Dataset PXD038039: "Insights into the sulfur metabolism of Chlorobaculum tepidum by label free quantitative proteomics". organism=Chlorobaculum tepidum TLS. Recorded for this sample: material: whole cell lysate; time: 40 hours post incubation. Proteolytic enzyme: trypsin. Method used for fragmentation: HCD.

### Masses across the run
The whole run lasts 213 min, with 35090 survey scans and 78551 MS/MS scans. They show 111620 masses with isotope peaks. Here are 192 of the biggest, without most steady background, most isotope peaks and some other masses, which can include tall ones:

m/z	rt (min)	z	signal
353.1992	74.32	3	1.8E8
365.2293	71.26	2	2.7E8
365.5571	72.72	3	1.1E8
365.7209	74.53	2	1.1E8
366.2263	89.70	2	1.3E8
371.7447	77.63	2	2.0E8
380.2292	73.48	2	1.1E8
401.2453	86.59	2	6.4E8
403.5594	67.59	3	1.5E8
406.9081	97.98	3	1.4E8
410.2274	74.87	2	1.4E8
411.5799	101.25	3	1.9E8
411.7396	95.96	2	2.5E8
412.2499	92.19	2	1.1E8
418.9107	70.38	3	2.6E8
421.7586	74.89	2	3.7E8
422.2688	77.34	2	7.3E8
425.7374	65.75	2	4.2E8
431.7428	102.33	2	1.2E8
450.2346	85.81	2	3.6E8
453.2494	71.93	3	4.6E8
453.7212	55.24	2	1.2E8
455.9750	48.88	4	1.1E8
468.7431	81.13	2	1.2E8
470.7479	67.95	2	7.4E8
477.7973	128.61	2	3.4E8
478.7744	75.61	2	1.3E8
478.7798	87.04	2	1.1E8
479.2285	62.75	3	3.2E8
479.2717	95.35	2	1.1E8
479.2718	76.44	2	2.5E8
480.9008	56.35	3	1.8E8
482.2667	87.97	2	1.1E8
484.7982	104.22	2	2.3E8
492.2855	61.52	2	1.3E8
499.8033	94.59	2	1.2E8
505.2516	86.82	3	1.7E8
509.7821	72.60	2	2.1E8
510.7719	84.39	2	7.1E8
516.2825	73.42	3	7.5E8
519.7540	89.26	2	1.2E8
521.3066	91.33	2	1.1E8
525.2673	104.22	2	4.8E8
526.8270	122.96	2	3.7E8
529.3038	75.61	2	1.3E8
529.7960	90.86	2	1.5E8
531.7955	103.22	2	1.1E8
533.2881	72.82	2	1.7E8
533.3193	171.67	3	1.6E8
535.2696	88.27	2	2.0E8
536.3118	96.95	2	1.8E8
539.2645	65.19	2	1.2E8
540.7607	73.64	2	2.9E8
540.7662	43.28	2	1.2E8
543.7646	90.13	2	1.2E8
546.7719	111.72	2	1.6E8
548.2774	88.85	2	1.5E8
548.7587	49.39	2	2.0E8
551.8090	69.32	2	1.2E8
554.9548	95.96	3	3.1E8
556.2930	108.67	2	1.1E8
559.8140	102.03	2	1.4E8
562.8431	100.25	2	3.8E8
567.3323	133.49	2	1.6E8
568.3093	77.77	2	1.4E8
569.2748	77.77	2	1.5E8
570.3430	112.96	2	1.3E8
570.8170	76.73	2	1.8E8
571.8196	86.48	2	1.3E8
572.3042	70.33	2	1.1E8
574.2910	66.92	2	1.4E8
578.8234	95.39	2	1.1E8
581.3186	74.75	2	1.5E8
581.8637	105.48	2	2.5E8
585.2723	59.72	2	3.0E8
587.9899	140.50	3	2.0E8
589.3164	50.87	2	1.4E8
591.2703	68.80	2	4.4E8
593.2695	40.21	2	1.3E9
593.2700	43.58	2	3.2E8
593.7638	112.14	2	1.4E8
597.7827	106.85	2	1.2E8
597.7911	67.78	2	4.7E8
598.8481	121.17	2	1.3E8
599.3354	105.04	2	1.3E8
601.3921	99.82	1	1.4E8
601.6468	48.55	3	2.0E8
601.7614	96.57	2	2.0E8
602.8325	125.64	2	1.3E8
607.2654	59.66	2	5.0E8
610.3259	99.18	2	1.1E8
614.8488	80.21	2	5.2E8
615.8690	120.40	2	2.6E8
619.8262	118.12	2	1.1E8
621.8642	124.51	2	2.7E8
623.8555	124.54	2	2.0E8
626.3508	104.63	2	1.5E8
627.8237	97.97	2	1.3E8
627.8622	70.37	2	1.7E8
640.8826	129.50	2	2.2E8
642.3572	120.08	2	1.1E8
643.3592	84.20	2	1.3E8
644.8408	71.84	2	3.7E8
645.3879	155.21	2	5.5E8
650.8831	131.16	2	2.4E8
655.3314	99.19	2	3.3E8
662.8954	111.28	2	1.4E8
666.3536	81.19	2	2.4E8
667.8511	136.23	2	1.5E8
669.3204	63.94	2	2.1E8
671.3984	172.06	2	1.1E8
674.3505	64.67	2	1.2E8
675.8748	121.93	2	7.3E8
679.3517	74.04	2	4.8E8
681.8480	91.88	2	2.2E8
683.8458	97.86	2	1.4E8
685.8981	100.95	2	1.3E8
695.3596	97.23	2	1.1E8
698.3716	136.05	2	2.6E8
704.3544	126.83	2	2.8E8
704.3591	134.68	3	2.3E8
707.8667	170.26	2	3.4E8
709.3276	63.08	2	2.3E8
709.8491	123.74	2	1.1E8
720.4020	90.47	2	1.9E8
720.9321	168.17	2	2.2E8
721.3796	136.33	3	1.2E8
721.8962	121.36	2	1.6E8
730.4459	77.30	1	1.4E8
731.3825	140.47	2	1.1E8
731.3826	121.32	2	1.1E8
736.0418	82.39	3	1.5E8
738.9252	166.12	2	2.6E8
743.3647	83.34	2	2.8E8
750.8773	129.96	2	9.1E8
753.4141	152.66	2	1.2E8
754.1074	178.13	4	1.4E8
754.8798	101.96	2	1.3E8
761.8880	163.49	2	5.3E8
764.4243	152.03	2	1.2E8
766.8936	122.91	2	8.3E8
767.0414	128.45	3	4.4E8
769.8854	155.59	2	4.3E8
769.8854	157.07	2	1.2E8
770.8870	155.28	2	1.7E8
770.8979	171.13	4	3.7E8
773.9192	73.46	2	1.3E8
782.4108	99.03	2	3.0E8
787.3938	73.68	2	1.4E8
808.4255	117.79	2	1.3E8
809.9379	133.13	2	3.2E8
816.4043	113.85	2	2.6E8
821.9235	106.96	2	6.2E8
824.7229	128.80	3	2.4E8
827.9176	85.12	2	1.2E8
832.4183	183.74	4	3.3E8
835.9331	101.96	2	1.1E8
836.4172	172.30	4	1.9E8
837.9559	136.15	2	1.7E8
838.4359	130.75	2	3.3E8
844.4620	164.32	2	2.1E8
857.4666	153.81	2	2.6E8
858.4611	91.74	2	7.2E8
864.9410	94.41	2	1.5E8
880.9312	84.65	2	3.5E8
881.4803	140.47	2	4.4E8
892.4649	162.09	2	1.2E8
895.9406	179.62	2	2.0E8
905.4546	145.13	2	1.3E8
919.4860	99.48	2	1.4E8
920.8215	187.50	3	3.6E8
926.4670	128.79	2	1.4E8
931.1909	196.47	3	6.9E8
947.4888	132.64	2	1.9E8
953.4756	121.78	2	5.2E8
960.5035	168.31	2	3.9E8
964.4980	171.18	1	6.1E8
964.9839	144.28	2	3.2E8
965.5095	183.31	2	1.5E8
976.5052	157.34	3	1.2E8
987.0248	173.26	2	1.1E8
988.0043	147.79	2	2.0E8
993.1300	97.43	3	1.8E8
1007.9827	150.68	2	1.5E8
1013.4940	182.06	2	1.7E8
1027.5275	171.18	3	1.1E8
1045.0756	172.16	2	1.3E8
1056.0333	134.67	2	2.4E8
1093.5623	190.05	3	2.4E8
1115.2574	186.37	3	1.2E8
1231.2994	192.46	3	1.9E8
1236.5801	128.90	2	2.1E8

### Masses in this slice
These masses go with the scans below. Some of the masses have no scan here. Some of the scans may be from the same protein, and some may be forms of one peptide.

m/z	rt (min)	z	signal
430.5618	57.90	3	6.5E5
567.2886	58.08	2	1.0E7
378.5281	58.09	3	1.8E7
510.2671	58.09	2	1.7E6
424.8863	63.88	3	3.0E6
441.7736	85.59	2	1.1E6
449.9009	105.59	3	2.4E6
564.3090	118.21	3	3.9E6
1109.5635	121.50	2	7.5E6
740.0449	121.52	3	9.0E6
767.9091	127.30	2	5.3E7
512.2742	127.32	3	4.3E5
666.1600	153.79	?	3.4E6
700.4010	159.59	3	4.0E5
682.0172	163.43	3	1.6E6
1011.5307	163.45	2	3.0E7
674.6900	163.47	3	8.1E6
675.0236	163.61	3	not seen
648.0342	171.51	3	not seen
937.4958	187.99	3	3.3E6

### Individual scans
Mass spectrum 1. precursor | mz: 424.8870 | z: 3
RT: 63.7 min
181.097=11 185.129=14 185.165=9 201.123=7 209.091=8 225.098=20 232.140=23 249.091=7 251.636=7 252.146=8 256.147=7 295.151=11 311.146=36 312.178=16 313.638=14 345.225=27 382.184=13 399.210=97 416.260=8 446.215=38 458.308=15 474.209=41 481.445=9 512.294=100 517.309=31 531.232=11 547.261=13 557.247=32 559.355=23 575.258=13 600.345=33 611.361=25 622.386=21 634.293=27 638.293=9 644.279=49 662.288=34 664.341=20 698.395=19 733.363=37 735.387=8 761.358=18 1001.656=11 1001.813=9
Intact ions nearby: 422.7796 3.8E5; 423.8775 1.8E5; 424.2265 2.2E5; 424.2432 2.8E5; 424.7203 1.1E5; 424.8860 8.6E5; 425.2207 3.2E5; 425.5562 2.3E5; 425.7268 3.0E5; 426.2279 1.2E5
Match: RN[-17.0265]GYTSVISHR, probability 70%; or other, probability 30%
Assignments: 201.123 = internal IS, 225.098 = internal SH, 295.151 = y2-NH3, 311.146 = b3, 312.178 = y2, 382.184 = y3-NH3, 399.210 = y3, 446.215 = a4, 474.209 = b4, 512.294 = y4, 547.261 = a5, 557.247 = b5-H2O, 575.258 = b5, 611.361 = y5, 634.293 = a6, 644.279 = b6-H2O, 662.288 = b6, 698.395 = y6, 733.363 = a7, 761.358 = b7

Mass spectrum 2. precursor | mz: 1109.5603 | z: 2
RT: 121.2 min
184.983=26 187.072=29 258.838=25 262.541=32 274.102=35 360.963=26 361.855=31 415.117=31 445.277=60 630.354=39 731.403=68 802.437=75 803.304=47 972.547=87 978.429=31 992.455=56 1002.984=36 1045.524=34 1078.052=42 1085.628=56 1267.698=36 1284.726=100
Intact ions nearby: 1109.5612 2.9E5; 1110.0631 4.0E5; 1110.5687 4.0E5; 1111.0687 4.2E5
Match: SGETEDTTIAQIAVATNAGQIK, probability 90%
Assignments: 187.072 = internal GE, 274.102 = b3, 445.277 = y4, 630.354 = y6, 731.403 = y7, 802.437 = y8, 803.304 = b8-H2O, 972.547 = y10, 1085.628 = y11, 1267.698 = y13-NH3, 1284.726 = y13

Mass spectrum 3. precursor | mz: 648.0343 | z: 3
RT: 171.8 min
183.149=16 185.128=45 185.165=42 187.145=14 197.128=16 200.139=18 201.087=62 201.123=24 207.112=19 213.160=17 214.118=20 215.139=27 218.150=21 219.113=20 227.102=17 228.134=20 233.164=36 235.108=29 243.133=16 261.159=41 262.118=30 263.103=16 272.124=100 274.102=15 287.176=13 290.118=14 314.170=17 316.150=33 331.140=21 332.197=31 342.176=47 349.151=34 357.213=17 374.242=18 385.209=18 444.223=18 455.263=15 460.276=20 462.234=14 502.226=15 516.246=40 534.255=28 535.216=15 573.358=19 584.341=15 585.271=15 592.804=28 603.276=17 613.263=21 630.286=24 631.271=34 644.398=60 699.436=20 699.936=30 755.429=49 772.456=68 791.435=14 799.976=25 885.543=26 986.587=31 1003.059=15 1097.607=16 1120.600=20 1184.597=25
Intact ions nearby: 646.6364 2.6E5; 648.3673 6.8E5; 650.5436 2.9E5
Match: VNQIGTLTETLQAIELAK, probability 99%
Assignments: 200.139 = y2-H2O, 201.123 = y2-NH3, 214.118 = b2, 218.150 = y2, 314.170 = internal AIE, 342.176 = b3, 455.263 = b4, 460.276 = y4, 573.358 = y5, 644.398 = y6, 755.429 = y7-NH3, 772.456 = y7, 885.543 = y8, 986.587 = y9

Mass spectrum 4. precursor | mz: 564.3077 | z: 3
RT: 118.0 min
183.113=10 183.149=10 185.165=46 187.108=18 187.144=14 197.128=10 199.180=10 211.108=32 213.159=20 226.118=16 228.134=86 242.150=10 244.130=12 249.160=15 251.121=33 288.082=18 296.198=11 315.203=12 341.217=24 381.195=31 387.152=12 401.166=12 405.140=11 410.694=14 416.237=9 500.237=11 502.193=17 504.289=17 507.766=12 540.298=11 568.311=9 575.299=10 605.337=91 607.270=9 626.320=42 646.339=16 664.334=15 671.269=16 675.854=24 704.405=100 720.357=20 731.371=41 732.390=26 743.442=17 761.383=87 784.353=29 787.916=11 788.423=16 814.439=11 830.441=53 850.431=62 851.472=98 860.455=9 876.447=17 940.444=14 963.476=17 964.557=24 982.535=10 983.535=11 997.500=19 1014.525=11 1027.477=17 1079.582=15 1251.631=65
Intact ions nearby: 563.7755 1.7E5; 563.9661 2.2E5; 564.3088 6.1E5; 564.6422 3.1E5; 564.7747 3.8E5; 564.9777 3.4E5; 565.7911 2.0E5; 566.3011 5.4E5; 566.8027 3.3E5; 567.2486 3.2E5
Match: VQLVGDDLFVTNSKR, probability 99%
Assignments: 185.165 = internal LV-CO, 211.108 = b2-NH3, 213.159 = internal LV, 228.134 = b2, 242.150 = internal QL, 288.082 = internal GDD, 341.217 = b3, 387.152 = internal VGDD, 401.166 = internal GDDL, 504.289 = y4, 540.298 = y9++, 605.337 = y5, 626.320 = y11++, 675.854 = y12++, 704.405 = y6, 732.390 = y13++, 787.916 = y14-NH3++, 788.423 = y14-NH3++ isotope, 851.472 = y7, 964.557 = y8, 1079.582 = y9, 1251.631 = y11
Likely also present: MFGFAVEAEK [z=2] - 575.299 = y5, 646.339 = y6, 850.431 = y8, 997.500 = y9

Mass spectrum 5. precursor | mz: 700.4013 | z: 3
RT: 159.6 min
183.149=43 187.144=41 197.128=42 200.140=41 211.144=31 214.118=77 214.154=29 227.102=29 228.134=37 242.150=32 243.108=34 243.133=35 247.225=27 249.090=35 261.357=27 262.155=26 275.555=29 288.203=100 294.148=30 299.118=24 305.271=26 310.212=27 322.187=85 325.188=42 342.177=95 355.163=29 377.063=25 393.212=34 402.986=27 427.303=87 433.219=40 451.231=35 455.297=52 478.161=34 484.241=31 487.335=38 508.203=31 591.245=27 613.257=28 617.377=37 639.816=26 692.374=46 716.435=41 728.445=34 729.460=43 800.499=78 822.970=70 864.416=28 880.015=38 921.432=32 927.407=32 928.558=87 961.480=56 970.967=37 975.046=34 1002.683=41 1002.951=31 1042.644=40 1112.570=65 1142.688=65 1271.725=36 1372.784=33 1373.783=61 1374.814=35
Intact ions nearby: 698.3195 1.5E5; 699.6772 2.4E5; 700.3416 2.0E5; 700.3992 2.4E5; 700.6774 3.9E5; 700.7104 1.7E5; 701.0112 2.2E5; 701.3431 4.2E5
Match: VNQIGTLTETLQAIELAKR selected as M+1, probability 99%
Assignments: 214.118 = b2, 342.177 = b3, 487.335 = y4, 729.460 = y6, 800.499 = y7, 928.558 = y8, 1142.688 = y10, 1271.725 = y11, 1372.784 = y12, 1373.783 = y12 isotope

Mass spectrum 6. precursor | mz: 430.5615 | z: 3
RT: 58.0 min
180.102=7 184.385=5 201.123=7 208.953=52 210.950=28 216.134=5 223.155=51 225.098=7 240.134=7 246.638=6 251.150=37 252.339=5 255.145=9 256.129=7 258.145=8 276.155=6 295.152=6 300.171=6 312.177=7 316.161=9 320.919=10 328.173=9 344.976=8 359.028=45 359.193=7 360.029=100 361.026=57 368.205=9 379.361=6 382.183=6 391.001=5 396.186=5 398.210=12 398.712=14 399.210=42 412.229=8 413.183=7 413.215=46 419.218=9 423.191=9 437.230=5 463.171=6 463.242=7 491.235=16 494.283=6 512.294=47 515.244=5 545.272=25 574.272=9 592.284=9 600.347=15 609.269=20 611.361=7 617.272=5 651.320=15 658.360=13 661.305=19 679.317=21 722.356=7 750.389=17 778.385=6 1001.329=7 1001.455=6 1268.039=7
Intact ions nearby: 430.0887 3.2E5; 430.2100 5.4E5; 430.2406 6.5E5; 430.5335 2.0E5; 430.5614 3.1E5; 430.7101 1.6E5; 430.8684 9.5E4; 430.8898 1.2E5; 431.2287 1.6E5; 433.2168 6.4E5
Match: RNGYTSVISHR, probability 99%
Assignments: 295.152 = y2-NH3, 312.177 = y2, 328.173 = b3, 382.183 = y3-NH3, 399.210 = y3, 437.230 = b8-H2O++, 463.242 = a4, 491.235 = b4, 494.283 = y4-H2O, 512.294 = y4, 574.272 = b5-H2O, 592.284 = b5, 611.361 = y5, 651.320 = a6, 661.305 = b6-H2O, 679.317 = b6, 750.389 = a7, 778.385 = b7

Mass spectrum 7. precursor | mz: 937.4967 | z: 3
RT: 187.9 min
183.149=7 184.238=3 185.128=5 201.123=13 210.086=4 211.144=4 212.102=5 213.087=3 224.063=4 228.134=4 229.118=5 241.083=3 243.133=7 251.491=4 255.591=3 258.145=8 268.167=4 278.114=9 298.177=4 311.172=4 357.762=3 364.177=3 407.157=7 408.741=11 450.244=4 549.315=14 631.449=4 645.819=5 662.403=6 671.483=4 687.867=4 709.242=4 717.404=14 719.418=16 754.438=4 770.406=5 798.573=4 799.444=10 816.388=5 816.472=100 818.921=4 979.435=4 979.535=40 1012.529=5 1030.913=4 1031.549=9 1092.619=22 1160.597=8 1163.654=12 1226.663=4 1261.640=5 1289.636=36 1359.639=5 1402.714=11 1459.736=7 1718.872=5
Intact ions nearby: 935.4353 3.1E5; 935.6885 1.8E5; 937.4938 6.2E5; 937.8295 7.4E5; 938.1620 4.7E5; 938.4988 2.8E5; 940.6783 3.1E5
Match: YNELLRIEEELGSTALYPGIGAFRV, probability 99%
Assignments: 185.128 = internal AL, 228.134 = internal GIG, 243.133 = internal EL, 258.145 = internal LGS, 268.167 = internal PGI, 278.114 = b2, 407.157 = b3, 408.741 = y8++, 549.315 = y5, 662.403 = y6, 719.418 = y7, 799.444 = y8-NH3, 816.472 = y8, 979.535 = y9, 1031.549 = b8, 1092.619 = y10, 1160.597 = b9, 1163.654 = y11, 1261.640 = a10, 1289.636 = b10, 1402.714 = b11, 1459.736 = b12, 1718.872 = b15

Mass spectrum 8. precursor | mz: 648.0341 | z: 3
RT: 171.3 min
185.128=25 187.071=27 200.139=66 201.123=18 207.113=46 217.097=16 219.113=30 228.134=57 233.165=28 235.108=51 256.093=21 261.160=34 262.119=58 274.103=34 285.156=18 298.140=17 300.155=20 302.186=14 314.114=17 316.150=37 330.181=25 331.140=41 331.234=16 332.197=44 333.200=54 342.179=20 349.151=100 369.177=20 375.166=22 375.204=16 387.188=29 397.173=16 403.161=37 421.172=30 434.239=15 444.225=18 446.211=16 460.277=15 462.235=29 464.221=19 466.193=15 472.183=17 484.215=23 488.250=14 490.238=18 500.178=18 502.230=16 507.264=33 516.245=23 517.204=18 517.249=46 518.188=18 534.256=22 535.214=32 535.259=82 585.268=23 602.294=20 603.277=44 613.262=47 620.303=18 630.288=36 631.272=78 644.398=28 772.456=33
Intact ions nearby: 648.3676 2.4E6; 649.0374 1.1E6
The same precursor as scan 3. Shared peaks include that scan's b3, y4, y6 and y7.
Match: VNQIGTLTETLQAIELAK, probability 90%
Assignments: 200.139 = y2-H2O, 201.123 = y2-NH3, 331.234 = y3, 342.179 = b3, 460.277 = y4, 644.398 = y6, 772.456 = y7

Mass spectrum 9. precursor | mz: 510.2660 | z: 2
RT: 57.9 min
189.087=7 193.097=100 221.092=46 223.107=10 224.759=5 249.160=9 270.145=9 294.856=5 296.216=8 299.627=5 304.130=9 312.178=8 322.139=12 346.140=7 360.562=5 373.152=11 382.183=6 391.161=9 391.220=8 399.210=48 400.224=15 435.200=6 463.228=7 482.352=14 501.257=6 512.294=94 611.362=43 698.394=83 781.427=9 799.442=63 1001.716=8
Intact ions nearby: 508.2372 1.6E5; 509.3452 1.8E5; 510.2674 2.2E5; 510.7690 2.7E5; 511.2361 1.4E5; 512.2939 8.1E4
Against scan 6, the neutral mass is about 270.15 Da lighter. Shared peaks include scan 6's y2, y3, y4 and y5. Shifted by that mass: scan 6's b4 to 221.092 (b2 here), b5 to 322.139 (b3 here).
Match: GYTSVISHR, probability 99%
Assignments: 189.087 = internal TS, 193.097 = a2, 221.092 = b2, 304.130 = b3-H2O, 312.178 = y2, 322.139 = b3, 382.183 = y3-NH3, 391.161 = b4-H2O, 391.220 = y7-H2O++, 399.210 = y3, 400.224 = y7++, 501.257 = parent-H2O++, 512.294 = y4, 611.362 = y5, 698.394 = y6, 781.427 = y7-H2O, 799.442 = y7

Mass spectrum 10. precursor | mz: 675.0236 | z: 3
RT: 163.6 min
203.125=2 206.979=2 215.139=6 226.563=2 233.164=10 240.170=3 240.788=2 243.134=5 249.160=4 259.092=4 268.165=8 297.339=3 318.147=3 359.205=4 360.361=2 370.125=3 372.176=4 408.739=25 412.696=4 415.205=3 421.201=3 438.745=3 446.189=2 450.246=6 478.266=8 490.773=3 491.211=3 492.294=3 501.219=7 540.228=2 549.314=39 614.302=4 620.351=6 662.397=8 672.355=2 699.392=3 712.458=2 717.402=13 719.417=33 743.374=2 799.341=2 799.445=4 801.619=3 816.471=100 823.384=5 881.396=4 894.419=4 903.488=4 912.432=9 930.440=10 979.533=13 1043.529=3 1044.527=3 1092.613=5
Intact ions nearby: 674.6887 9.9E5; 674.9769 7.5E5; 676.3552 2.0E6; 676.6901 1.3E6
Match: IEEELGSTALYPGIGAFRV selected as M+1, probability 99%
Assignments: 215.139 = a2, 243.134 = b2, 259.092 = internal EE, 268.165 = internal PGI, 318.147 = internal YPG, 372.176 = b3, 408.739 = y8++, 492.294 = y4, 501.219 = b4, 549.314 = y5, 614.302 = b5, 662.397 = y6, 719.417 = y7, 799.445 = y8-NH3, 816.471 = y8, 912.432 = b9-H2O, 930.440 = b9, 979.533 = y9, 1043.529 = b10, 1044.527 = b10 isotope, 1092.613 = y10

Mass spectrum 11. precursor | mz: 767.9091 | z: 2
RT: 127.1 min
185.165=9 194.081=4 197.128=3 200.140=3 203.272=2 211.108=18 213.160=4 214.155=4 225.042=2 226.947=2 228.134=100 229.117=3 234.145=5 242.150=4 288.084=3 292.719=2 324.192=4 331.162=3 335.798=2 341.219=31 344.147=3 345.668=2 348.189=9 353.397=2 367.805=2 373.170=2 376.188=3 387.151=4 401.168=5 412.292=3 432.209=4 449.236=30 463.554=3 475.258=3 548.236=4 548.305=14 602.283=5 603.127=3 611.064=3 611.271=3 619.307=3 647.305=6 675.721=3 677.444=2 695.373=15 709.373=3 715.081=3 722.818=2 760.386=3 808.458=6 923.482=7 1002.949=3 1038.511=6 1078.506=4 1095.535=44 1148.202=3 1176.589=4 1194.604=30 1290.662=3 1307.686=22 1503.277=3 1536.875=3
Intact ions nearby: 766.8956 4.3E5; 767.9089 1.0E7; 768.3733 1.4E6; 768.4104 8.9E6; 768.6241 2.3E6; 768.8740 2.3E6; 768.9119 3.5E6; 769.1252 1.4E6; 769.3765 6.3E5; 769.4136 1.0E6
Relative to scan 4, this peptide measures about 156.10 Da lighter. Recurring here: that scan's b2 and b3. Moved by the same mass: that scan's y4 to 348.189 (y3 here), y5 to 449.236 (y4 here), y6 to 548.305 (y5 here), y7 to 695.373 (y6 here), y8 to 808.458 (y7 here).
Match: VQLVGDDLFVTNSK, probability 99%
Assignments: 185.165 = internal LV-CO, 200.140 = a2, 211.108 = b2-NH3, 213.160 = internal LV, 214.155 = internal QL-CO, 228.134 = b2, 229.117 = internal DL, 234.145 = y2, 242.150 = internal QL, 288.084 = internal GDD, 324.192 = b3-NH3, 331.162 = y3-NH3, 341.219 = b3, 344.147 = internal DDL, 348.189 = y3, 376.188 = internal DLF, 387.151 = internal VGDD, 401.168 = internal GDDL, 432.209 = y4-NH3, 449.236 = y4, 475.258 = internal DLFV, 548.305 = y5, 695.373 = y6, 709.373 = y13-H2O++, 808.458 = y7, 923.482 = y8, 1038.511 = y9, 1078.506 = y10-NH3, 1095.535 = y10, 1176.589 = y11-H2O, 1194.604 = y11, 1290.662 = y12-NH3, 1307.686 = y12

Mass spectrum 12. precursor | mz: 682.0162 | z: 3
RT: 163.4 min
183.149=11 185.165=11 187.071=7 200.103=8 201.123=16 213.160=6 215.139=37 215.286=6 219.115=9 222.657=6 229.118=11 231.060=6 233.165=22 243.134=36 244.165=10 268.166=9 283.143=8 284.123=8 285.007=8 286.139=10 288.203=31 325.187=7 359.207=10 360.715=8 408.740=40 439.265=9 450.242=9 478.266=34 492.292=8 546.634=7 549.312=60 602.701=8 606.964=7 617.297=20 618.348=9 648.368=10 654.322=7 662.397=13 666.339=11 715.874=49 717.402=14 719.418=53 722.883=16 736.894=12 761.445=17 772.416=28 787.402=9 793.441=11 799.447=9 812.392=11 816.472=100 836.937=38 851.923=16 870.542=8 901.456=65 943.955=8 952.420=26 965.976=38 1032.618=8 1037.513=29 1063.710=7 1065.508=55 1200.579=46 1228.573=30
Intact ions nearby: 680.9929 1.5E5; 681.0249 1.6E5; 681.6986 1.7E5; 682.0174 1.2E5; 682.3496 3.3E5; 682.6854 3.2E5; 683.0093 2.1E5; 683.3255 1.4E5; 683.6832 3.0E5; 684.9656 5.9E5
Match: no reliable match

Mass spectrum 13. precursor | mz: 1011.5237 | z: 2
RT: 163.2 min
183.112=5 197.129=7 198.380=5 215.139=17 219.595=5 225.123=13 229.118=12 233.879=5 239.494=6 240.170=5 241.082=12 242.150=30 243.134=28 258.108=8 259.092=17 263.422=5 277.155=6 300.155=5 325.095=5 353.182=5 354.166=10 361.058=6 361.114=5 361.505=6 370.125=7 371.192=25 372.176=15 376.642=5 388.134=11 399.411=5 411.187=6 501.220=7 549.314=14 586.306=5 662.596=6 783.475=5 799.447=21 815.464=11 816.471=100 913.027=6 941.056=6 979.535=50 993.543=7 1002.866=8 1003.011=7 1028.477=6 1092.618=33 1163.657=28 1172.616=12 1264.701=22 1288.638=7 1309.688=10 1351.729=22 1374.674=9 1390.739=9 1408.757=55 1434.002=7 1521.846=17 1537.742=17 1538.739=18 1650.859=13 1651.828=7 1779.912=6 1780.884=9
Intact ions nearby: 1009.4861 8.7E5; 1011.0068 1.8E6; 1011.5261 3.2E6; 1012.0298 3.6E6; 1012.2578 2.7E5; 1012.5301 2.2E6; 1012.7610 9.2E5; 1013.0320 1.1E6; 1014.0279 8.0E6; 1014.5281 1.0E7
Relative to scan 7, the neutral mass is about 788.44 Da lighter. The peaks in common include scan 7's y5, y8, y9, y10 and y11.
Match: IEEELGSTALYPGIGAFRV, probability 90%
Assignments: 215.139 = a2, 225.123 = b2-H2O, 241.082 = internal EE-H2O, 243.134 = b2, 259.092 = internal EE, 277.155 = internal LY, 300.155 = internal ELG, 354.166 = b3-H2O, 370.125 = internal EEE-H2O, 372.176 = b3, 388.134 = internal EEE, 501.220 = b4, 549.314 = y5, 799.447 = y8-NH3, 816.471 = y8, 979.535 = y9, 1003.011 = parent-NH3++, 1092.618 = y10, 1163.657 = y11, 1264.701 = y12, 1351.729 = y13, 1390.739 = y14-H2O, 1408.757 = y14, 1521.846 = y15, 1779.912 = y17
Likely also present: LQEIYSDLEDRLEGIEV [z=2] - 242.150 = b2, 371.192 = b3, 815.464 = y7, 1172.616 = y10, 1374.674 = y12, 1537.742 = y13

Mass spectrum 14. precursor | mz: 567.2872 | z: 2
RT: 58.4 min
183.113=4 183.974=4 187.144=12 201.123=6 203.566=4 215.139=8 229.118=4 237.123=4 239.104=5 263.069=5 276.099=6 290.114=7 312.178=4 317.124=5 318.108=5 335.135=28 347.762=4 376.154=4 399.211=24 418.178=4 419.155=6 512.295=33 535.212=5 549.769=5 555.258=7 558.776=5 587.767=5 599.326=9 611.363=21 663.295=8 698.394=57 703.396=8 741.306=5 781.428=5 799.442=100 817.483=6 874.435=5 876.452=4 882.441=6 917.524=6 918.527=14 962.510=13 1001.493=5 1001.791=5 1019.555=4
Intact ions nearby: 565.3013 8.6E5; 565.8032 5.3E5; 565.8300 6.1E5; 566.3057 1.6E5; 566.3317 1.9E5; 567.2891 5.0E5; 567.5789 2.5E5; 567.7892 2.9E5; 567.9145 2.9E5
Against scan 9, this peptide measures about 114.04 Da heavier. The two peak together, so the shorter may have broken off the longer in the ion source. The peaks in common include scan 9's y2, y3, y4, y5, y6 and y7. Moved by the same mass: that scan's b2 to 335.135 (b3 here).
Match: NGYTSVISHR, probability 99%
Assignments: 183.113 = internal IS-H2O, 201.123 = internal IS, 312.178 = y2, 317.124 = b3-H2O, 318.108 = b3-NH3, 335.135 = b3, 399.211 = y3, 419.155 = b4-NH3, 512.295 = y4, 558.776 = parent-NH3++, 611.363 = y5, 698.394 = y6, 781.428 = y7-H2O, 799.442 = y7, 962.510 = y8

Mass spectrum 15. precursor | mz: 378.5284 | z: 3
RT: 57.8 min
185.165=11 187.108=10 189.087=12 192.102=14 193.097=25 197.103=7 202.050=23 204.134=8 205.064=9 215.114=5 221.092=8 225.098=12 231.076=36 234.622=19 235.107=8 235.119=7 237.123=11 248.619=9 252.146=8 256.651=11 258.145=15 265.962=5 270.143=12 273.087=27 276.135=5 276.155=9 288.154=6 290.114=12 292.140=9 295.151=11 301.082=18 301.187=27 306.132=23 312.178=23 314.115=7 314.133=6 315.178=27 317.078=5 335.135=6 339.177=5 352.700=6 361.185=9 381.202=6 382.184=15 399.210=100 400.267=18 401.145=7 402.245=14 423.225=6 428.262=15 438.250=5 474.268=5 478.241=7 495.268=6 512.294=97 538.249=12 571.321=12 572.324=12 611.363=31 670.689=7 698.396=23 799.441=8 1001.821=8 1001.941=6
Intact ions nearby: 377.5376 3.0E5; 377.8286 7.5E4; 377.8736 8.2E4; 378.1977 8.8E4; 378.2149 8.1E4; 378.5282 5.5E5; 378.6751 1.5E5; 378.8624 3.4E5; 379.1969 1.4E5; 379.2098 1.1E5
The same neutral mass as scan 14, at another charge. Shared peaks include scan 14's b3, y2, y3, y4, y5, y6 and y7.
Match: NGYTSVISHR, probability 99%
Assignments: 256.651 = y4++, 270.143 = internal TSV-H2O, 288.154 = internal TSV, 295.151 = y2-NH3, 312.178 = y2, 335.135 = b3, 381.202 = y3-H2O, 382.184 = y3-NH3, 399.210 = y3, 495.268 = y4-NH3, 512.294 = y4, 611.363 = y5, 698.396 = y6, 799.441 = y7

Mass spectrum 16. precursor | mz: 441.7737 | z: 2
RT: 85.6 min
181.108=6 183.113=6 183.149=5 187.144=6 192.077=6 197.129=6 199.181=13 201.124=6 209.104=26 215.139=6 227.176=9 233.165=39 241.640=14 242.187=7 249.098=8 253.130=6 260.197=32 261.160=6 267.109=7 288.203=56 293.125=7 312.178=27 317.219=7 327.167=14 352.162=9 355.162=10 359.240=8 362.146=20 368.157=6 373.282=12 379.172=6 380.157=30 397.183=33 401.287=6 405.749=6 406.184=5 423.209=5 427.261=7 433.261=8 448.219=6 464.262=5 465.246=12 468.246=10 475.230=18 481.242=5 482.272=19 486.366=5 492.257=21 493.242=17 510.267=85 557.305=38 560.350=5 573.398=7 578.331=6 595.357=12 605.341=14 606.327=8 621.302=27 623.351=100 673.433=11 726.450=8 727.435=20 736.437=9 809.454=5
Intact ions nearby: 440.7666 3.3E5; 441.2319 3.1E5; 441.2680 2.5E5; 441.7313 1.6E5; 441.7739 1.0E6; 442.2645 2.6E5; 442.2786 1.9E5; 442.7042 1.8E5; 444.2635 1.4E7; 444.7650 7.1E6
Match: PGQNILLK, probability 55%; or other, probability 45%
Assignments: 242.187 = y2-H2O, 260.197 = y2, 373.282 = y3, 379.172 = b4-H2O, 380.157 = b4-NH3, 397.183 = b4, 433.261 = parent-NH3++, 482.272 = a5, 486.366 = y4, 492.257 = b5-H2O, 493.242 = b5-NH3, 510.267 = b5, 595.357 = a6, 605.341 = b6-H2O, 606.327 = b6-NH3, 623.351 = b6, 736.437 = b7

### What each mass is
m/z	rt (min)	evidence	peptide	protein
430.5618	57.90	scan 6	RNGYTSVISHR	eno2
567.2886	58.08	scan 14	NGYTSVISHR	eno2
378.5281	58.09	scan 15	NGYTSVISHR	eno2
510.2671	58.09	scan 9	GYTSVISHR	eno2
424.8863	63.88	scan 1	RN[-17.0265]GYTSVISHR (uncertain)	eno2, if the peptide is right
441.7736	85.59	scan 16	PGQNILLK (uncertain)	-
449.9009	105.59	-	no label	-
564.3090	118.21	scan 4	VQLVGDDLFVTNSKR	eno2
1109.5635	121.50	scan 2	SGETEDTTIAQIAVATNAGQIK	eno2
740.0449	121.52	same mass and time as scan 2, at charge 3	SGETEDTTIAQIAVATNAGQIK	eno2
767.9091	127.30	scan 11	VQLVGDDLFVTNSK	eno2
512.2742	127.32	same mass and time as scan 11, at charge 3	VQLVGDDLFVTNSK	eno2
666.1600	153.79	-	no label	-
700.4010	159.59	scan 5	VNQIGTLTETLQAIELAKR selected as M+1	eno2
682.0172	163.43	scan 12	no label	-
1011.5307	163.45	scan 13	IEEELGSTALYPGIGAFRV	eno2
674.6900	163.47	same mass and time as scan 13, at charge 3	IEEELGSTALYPGIGAFRV	eno2
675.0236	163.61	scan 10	IEEELGSTALYPGIGAFRV selected as M+1	eno2
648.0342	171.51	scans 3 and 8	VNQIGTLTETLQAIELAK	eno2
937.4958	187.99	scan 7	YNELLRIEEELGSTALYPGIGAFRV	eno2

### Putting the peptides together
- Scans 2, 3, 4, 5, 6, 7, 8, 9, 10, 11, 13, 14 and 15: 10 peptides of Enolase 2 (eno2, Q8KG25). These scans cover residues 319-333, 350-400 and 413-437 of its 437 residues. Scan 1 may belong here too.